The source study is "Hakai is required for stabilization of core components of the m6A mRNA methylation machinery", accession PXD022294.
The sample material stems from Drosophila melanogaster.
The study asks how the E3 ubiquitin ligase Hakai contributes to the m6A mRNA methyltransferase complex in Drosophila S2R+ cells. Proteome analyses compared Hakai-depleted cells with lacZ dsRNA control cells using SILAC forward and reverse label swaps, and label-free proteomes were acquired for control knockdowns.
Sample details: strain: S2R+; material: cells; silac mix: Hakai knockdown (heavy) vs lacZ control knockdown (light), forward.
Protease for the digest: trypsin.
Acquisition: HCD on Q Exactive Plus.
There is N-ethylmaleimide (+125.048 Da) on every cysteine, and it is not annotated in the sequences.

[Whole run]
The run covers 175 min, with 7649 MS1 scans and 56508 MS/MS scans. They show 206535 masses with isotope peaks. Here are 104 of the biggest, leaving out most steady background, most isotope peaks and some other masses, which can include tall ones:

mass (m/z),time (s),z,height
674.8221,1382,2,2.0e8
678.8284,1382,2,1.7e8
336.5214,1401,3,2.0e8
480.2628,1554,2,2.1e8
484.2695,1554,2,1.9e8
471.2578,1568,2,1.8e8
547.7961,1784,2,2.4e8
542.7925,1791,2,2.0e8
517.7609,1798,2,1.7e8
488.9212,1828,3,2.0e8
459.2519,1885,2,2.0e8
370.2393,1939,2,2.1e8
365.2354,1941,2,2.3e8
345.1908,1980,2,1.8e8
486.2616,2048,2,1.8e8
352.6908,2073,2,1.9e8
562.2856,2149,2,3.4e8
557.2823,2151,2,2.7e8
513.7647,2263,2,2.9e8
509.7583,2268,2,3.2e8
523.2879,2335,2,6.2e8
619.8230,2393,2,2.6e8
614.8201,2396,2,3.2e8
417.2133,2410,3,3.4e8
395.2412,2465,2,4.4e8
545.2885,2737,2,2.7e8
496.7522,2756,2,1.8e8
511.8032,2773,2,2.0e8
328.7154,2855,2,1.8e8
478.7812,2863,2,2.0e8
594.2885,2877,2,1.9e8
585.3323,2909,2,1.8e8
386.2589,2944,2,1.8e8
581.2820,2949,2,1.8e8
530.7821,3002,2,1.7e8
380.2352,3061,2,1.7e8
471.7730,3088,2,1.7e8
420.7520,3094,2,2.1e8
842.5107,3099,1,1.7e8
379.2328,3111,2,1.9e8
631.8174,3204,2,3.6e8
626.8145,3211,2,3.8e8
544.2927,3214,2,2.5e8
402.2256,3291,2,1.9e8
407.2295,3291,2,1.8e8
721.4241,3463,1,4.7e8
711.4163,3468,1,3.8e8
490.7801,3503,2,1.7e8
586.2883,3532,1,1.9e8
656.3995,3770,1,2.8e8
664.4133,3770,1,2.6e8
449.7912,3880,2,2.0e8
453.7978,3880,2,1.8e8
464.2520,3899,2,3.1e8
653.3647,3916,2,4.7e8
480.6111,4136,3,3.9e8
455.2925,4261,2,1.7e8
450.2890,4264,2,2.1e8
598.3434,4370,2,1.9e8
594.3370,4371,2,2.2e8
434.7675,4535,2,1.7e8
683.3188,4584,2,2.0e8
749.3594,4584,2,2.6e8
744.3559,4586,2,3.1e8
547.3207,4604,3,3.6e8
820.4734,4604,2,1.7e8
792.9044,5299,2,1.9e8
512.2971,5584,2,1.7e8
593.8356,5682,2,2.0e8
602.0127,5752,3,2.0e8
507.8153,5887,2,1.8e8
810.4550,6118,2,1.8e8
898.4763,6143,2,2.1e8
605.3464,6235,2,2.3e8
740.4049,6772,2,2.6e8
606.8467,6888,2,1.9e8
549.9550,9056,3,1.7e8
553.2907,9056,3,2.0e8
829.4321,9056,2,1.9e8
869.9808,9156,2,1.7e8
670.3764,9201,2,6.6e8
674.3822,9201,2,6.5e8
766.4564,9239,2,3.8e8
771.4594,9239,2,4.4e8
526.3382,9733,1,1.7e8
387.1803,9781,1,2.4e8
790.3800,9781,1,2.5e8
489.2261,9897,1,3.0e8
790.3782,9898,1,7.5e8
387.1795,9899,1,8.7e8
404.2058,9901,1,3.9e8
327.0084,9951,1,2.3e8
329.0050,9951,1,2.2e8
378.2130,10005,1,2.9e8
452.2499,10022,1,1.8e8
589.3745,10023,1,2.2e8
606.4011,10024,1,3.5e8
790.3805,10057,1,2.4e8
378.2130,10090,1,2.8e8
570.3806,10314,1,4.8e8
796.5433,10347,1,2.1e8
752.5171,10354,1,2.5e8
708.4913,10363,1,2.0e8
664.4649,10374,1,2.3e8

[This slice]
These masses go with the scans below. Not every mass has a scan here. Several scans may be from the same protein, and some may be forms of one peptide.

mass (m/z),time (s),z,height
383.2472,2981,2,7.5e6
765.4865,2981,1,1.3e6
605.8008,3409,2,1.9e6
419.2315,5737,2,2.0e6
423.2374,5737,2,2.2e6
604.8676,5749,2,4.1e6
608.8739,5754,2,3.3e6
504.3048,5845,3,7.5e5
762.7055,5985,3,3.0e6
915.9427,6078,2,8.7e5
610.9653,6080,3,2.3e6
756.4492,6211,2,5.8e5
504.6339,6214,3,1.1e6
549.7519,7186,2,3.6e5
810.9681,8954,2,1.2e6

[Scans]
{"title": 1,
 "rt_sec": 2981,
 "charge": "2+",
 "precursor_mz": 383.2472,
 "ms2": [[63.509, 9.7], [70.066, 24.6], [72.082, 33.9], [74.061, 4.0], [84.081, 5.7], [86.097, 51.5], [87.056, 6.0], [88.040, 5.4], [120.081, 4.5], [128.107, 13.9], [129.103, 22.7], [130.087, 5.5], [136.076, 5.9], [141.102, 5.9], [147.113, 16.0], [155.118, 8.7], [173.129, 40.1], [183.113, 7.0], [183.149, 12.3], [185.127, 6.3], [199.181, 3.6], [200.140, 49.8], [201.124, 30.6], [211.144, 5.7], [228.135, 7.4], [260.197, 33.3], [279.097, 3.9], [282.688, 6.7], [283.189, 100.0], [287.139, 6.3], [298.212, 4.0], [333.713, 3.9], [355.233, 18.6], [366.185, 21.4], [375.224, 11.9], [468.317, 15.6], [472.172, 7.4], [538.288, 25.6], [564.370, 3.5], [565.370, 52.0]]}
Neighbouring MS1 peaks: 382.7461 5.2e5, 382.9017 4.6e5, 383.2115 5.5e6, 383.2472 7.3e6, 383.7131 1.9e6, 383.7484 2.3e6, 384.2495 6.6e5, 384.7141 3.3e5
Fragment matches:
- y1, 185.127
- y2, 298.212
- y3, 355.233
- y4, 468.317
- y5, 565.370
- y5^2, 283.189
- y6^2, 333.713
- b2, 201.124
- b2-H2O, 183.113
- a2, 173.129
- PL-CO internal, 183.149
- PL internal, 211.144
- imm P, 70.066
- imm V, 72.082
- imm T, 74.061
- imm L/I, 86.097
What it could be:
* VTPLGIR(+10.01), 0.99

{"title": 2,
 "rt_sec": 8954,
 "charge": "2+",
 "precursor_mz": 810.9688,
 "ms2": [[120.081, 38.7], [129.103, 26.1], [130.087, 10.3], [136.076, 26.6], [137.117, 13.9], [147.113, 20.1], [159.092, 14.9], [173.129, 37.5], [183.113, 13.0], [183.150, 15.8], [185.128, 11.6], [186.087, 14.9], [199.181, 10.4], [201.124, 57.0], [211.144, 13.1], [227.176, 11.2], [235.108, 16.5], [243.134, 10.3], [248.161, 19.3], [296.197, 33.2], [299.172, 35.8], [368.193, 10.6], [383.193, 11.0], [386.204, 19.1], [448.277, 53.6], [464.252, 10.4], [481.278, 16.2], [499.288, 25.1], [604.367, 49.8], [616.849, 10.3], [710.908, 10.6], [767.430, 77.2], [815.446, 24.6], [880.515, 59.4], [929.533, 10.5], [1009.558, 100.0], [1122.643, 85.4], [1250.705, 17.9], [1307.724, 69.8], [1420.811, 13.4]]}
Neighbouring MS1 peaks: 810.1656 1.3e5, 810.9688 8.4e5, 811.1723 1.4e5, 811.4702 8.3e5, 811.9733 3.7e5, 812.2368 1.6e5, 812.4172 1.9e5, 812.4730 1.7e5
Fragment matches:
- y1, 147.113
- y2, 248.161
- y4, 448.277
- y6, 604.367
- y7, 767.430
- y8, 880.515
- y9, 1009.558
- y10, 1122.643
- y11, 1250.705
- y12, 1307.724
- y13, 1420.811
- y13^2, 710.908
- b2, 201.124
- b5, 499.288
- y1-H2O, 129.103
- y1-NH3, 130.087
- y11-H2O^2, 616.849
- b2-H2O, 183.113
- b3-H2O, 296.197
- b5-H2O, 481.278
- a2, 173.129
- GQ internal, 186.087
- LE internal, 243.134
- LGQ internal, 299.172
- SLGQ internal, 386.204
- imm Y, 136.076
What it could be:
* ISLGQLEIYGVSLTK, 0.99

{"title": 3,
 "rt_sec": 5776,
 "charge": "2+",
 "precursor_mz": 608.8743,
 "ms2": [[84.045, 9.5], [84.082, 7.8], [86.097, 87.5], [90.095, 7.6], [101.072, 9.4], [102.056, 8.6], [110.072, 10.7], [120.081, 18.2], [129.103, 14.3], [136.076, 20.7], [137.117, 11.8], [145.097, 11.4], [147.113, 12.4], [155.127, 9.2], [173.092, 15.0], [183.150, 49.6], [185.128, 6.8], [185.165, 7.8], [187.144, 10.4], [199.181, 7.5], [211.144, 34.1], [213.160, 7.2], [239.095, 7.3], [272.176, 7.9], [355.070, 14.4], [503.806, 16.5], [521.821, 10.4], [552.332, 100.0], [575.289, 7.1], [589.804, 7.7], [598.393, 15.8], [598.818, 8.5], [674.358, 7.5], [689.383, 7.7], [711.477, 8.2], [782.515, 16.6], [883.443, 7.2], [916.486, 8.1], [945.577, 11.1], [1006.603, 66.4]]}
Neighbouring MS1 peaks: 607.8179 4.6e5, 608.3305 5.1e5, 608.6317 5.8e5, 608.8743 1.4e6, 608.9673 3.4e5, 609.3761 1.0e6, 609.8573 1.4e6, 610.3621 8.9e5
Fragment matches:
- y1, 155.127
- y9, 1006.603
- y9^2, 503.806
- y10^2, 552.332
- b2, 211.144
- y1-H2O, 137.117
- a2, 183.150
- imm E-H2O, 84.045
- imm L/I, 86.097
- imm Q, 101.072
- imm E, 102.056
What it could be:
* LPPAEISLLQK(+8.01), 0.35

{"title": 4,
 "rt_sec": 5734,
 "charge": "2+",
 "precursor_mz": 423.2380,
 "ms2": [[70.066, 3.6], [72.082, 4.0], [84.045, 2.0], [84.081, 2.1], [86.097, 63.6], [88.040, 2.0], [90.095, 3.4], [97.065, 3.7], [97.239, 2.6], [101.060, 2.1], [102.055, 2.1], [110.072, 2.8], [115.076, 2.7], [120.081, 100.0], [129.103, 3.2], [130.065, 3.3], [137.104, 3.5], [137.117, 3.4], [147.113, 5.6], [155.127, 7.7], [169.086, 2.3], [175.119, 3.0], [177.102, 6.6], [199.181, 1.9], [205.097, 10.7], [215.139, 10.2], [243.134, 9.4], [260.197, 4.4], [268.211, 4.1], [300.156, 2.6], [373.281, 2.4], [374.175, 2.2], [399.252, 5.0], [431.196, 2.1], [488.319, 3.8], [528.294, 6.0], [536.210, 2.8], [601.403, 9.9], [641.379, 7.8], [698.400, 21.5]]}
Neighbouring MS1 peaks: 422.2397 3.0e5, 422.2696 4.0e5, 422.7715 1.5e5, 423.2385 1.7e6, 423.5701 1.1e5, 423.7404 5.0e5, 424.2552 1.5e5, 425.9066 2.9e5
Fragment matches:
- y1, 155.127
- y2, 268.211
- y3, 399.252
- y4, 528.294
- y5, 641.379
- y6, 698.400
- b2, 205.097
- y1-H2O, 137.117
- a2, 177.102
- LE-CO internal, 215.139
- LE internal, 243.134
- GLE internal, 300.156
- LEM internal, 374.175
- GLEM internal, 431.196
- imm E-H2O, 84.045
- imm L/I, 86.097
- imm E, 102.055
- imm F, 120.081
What it could be:
* FGLEMLK(+8.01), 0.99

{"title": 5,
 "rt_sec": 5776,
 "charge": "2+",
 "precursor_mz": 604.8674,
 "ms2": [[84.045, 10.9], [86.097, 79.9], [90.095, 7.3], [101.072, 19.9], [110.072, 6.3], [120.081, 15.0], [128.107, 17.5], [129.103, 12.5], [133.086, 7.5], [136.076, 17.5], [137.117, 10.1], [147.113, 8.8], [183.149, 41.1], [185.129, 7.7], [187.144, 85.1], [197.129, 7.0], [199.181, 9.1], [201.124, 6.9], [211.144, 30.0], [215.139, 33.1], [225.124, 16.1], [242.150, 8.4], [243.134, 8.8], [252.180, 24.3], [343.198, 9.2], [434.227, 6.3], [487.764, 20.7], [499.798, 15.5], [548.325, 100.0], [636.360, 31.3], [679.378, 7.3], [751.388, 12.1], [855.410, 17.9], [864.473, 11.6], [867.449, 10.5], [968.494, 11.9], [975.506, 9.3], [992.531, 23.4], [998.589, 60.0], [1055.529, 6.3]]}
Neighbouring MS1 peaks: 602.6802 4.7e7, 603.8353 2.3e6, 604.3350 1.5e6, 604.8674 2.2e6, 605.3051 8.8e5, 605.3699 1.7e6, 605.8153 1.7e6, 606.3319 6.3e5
Fragment matches:
- y1, 147.113
- y9, 998.589
- y9^2, 499.798
- y10^2, 548.325
- b2, 211.144
- y1-H2O, 129.103
- a2, 183.149
- imm E-H2O, 84.045
- imm L/I, 86.097
- imm Q, 101.072
What it could be:
* LPPAEISLLQK, 0.90

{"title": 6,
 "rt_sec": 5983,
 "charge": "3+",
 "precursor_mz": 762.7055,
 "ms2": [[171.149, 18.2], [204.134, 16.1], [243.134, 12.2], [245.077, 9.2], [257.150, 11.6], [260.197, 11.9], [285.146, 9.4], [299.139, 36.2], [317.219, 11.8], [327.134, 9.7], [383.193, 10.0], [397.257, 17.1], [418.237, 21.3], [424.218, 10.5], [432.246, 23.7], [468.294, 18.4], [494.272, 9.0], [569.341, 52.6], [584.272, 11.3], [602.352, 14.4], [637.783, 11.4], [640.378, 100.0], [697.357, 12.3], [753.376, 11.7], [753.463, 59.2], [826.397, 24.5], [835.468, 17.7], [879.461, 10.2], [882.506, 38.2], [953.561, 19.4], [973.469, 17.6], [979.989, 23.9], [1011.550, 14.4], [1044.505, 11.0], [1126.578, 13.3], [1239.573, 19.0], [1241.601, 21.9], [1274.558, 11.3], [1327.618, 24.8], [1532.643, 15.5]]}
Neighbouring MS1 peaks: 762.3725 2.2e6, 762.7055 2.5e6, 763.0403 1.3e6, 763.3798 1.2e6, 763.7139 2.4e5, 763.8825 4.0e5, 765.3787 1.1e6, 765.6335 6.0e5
Fragment matches:
- y2, 260.197
- y3, 397.257
- y4, 468.294
- y5, 569.341
- y6, 640.378
- y7, 753.463
- y8, 882.506
- y9, 1011.550
- y10, 1126.578
- y11, 1241.601
- y17^2, 979.989
- b2, 327.134
- b4, 584.272
- b5, 697.357
- b6, 826.397
- b7, 973.469
- b8, 1044.505
- b10, 1274.558
- b10^2, 637.783
- b12, 1532.643
- a2, 299.139
- EL internal, 243.134
- DE internal, 245.077
What it could be:
* YYKELEFADDEELATAHLK via the M+1 peak, 0.99

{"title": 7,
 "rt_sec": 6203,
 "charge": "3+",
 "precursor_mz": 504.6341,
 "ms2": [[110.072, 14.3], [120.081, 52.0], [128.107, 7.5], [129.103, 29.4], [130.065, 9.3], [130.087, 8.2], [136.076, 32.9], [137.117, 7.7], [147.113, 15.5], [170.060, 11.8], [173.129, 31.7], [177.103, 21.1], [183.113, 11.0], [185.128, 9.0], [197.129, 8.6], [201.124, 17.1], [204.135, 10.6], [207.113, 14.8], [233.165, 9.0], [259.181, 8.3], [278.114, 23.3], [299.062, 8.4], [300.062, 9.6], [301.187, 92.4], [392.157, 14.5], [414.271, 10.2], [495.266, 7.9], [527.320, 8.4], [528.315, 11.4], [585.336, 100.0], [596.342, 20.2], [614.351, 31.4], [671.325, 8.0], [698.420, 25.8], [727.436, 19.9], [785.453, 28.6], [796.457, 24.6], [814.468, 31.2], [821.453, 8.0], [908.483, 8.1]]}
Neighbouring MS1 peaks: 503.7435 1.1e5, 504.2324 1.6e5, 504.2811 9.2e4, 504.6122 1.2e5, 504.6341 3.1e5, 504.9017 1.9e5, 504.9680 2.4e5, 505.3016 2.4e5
Fragment matches:
- y1, 147.113
- y2, 204.135
- y3, 301.187
- y4, 414.271
- y5, 528.315
- y6, 585.336
- y7, 698.420
- y8, 785.453
- b5, 527.320
- b6, 614.351
- b7, 727.436
- b8, 814.468
- y1-H2O, 129.103
- y1-NH3, 130.087
- b6-H2O, 596.342
- b8-H2O, 796.457
- LS-CO internal, 173.129
- LS-H2O internal, 183.113
- LS internal, 201.124
What it could be:
* KLN(+0.98)GLSLSIGNLPGK, 0.95

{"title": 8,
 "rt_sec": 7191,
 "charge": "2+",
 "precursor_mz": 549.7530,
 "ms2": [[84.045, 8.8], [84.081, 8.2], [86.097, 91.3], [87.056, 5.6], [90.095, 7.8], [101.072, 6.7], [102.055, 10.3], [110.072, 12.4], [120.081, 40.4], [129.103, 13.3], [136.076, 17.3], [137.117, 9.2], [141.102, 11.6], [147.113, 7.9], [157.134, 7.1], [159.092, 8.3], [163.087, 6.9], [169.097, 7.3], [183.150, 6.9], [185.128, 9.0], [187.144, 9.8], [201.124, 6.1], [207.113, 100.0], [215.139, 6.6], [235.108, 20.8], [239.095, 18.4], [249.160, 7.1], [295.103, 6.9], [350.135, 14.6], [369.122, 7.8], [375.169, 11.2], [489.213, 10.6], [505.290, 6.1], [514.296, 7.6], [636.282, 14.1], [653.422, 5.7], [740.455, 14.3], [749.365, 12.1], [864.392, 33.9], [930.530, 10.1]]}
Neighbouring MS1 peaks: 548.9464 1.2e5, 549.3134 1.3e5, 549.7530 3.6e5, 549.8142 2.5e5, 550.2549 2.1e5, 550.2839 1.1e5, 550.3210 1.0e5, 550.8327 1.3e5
Fragment matches:
- y1, 147.113
- y2, 375.169
- y3, 489.213
- y4, 636.282
- y5, 749.365
- y6, 864.392
- b2, 235.108
- b3, 350.135
- y1-H2O, 129.103
- a2, 207.113
- imm K-NH3, 84.081
- imm L/I, 86.097
- imm N, 87.056
- imm F, 120.081
What it could be:
* SFDLFNCK, 0.99

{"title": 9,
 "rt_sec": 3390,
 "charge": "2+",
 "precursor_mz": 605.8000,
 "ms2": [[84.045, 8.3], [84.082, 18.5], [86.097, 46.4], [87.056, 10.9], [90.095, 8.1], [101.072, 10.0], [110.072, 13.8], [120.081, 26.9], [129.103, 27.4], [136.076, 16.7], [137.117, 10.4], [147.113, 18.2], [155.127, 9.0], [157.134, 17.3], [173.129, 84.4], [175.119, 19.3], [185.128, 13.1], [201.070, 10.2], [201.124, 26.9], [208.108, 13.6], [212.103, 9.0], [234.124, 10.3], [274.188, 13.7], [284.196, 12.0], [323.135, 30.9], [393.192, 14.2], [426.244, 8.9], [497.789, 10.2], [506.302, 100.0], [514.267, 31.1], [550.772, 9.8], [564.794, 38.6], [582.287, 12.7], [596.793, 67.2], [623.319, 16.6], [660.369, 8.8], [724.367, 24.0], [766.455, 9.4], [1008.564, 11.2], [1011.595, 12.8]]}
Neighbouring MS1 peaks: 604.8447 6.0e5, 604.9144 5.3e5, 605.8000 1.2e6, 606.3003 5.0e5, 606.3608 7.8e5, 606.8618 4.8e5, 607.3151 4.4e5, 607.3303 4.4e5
Fragment matches:
- y1, 175.119
- y5, 623.319
- y6, 724.367
- y6-CH4SO, 660.369
- b2-H2O, 208.108
- b3-NH3, 323.135
- a1, 101.072
- p-H2O^2, 596.793
- imm Q-NH3, 84.045
- imm L/I, 86.097
- imm N, 87.056
- imm F, 120.081
What it could be:
* QPNFTTM(+15.99)SLR, 0.90

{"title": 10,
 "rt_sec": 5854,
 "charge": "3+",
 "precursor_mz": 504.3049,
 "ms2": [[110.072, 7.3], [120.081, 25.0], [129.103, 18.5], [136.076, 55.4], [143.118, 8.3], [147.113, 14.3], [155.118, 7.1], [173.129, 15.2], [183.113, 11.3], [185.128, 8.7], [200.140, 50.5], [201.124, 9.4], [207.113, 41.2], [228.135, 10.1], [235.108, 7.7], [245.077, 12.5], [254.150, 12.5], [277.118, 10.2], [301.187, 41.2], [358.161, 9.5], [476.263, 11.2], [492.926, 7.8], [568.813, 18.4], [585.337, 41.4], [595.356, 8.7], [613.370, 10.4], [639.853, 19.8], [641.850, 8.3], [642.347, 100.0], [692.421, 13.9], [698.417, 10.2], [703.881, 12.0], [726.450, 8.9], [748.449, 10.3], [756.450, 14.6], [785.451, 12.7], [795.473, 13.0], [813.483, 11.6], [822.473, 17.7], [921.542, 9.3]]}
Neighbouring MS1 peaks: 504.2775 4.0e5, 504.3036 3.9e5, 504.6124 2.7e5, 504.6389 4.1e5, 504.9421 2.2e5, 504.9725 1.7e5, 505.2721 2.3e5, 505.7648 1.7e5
Compared with scan 7, this peptide measures about 0.99 Da lighter. The peaks in common include scan 7's y1, y3, y6, y7 and y8. Shifted by that mass: scan 7's b6 to 613.370, b7 to 726.450, b8 to 813.483.
Fragment matches:
- y1, 147.113
- y3, 301.187
- y6, 585.337
- y7, 698.417
- y8, 785.451
- b6, 613.370
- b7, 726.450
- b8, 813.483
- y1-H2O, 129.103
- b6-H2O, 595.356
- b8-H2O, 795.473
What it could be:
* KLNGLSLSIGNLPGK, 0.90

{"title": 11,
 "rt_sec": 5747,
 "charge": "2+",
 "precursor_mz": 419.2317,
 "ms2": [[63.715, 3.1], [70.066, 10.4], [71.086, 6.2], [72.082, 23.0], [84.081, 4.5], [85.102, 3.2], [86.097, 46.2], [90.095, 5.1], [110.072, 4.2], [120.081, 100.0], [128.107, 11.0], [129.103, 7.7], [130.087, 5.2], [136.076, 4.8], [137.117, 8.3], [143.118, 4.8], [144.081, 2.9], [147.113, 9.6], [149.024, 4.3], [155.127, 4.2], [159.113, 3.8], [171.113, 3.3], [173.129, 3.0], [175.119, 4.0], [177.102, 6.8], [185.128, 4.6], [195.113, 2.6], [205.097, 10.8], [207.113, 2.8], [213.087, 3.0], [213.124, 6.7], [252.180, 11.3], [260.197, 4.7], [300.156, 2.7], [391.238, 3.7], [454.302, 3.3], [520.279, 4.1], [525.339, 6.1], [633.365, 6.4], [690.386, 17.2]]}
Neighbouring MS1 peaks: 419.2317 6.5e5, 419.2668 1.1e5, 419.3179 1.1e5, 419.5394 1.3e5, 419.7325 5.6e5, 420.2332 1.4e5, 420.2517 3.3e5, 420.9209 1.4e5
Against scan 4, this peptide measures about 8.01 Da lighter. Recurring here: that scan's b2. Moved by the same mass: that scan's y1 to 147.113, y2 to 260.197, y3 to 391.238, y4 to 520.279, y5 to 633.365.
Fragment matches:
- y1, 147.113
- y2, 260.197
- y3, 391.238
- y4, 520.279
- y5, 633.365
- y6, 690.386
- b2, 205.097
- y1-H2O, 129.103
- y1-NH3, 130.087
- a2, 177.102
- GL-CO internal, 143.118
- GL internal, 171.113
- GLE internal, 300.156
- imm K-NH3, 84.081
- imm L/I, 86.097
- imm F, 120.081
What it could be:
* FGLEMLK, 0.99

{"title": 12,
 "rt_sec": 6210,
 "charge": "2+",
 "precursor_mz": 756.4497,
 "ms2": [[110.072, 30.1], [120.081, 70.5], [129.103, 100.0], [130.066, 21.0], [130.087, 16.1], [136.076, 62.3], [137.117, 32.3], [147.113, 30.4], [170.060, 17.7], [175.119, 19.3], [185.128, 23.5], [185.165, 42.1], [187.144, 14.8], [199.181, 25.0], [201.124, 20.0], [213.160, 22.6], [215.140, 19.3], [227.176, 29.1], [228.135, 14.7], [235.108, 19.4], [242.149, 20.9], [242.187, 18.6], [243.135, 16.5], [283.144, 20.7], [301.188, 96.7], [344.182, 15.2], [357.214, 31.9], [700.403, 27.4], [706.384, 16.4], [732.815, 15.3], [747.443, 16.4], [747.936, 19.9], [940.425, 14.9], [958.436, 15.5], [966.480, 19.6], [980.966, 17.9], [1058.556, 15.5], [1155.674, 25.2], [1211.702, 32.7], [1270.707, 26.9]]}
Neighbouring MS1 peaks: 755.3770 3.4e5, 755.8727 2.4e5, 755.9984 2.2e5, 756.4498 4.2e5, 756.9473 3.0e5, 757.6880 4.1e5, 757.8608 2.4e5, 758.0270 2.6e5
Fragment matches:
- y1, 147.113
- y3, 301.188
- y12, 1155.674
- y13, 1270.707
- b2, 242.187
- b3, 357.214
- b12, 1211.702
- y1-H2O, 129.103
- y1-NH3, 130.087
- p-H2O^2, 747.443
- p-NH3^2, 747.936
What it could be:
* KLN(+0.98)GLSLSIGNLPGK, 0.40

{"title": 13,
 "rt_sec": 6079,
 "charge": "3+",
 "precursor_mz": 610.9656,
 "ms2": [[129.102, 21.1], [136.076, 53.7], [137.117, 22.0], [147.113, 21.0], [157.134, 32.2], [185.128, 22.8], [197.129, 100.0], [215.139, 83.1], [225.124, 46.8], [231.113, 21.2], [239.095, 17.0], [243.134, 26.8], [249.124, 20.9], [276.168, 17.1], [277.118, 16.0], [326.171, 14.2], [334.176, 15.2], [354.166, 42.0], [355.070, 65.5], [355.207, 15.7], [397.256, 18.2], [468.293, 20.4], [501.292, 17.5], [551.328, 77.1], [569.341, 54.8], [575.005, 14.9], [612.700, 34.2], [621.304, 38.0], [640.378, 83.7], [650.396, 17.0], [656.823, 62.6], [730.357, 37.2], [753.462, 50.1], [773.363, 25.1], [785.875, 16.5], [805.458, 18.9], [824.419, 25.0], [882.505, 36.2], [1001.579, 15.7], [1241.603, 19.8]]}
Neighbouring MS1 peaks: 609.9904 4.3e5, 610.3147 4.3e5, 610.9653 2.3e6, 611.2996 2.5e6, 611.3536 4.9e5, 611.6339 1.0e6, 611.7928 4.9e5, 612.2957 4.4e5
Fragment matches:
- y1, 147.113
- y3, 397.256
- y4, 468.293
- y5, 569.341
- y6, 640.378
- y7, 753.462
- y8, 882.505
- y11, 1241.603
- y11^2, 621.304
- y12^2, 656.823
- y13^2, 730.357
- b2, 243.134
- y1-H2O, 129.102
- y5-H2O, 551.328
- y5-H2O^2, 276.168
- y14-H2O^2, 785.875
- b2-H2O, 225.124
- b3-H2O, 354.166
- a2, 215.139
- LA-CO internal, 157.134
- LA internal, 185.128
- EF-CO internal, 249.124
- EF internal, 277.118
What it could be:
* ELEFADDEELATAHLK, 0.99

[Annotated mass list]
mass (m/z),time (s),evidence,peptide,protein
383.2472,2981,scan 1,VTPLGIR(+10.01),Nepl3
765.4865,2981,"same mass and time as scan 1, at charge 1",VTPLGIR(+10.01),Nepl3
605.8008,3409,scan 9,QPNFTTM(+15.99)SLR,Nepl3
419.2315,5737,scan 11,FGLEMLK,Nepl3
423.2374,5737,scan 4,FGLEMLK(+8.01),Nepl3
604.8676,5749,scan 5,LPPAEISLLQK,Nepl3
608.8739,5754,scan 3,LPPAEISLLQK(+8.01) (only a guess),"Nepl3, if the peptide is right"
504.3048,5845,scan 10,KLNGLSLSIGNLPGK,Nepl3
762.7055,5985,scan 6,YYKELEFADDEELATAHLK via the M+1 peak,Nepl3
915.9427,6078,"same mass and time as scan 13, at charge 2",ELEFADDEELATAHLK,Nepl3
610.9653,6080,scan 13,ELEFADDEELATAHLK,Nepl3
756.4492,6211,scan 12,KLN(+0.98)GLSLSIGNLPGK (only a guess),"Nepl3, if the peptide is right"
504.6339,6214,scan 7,KLN(+0.98)GLSLSIGNLPGK,Nepl3
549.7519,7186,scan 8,SFDLFNCK,Nepl3
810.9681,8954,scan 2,ISLGQLEIYGVSLTK,Nepl3

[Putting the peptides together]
- Scans 1, 2, 4, 5, 6, 7, 8, 9, 10, 11 and 13: 9 peptides of LD31822p (Nepl3, Q9VMU6). These scans cover residues 229-243, 360-385, 395-413, 481-502 and 562-571 of its 629 residues. Scans 3 and 12 may belong here too.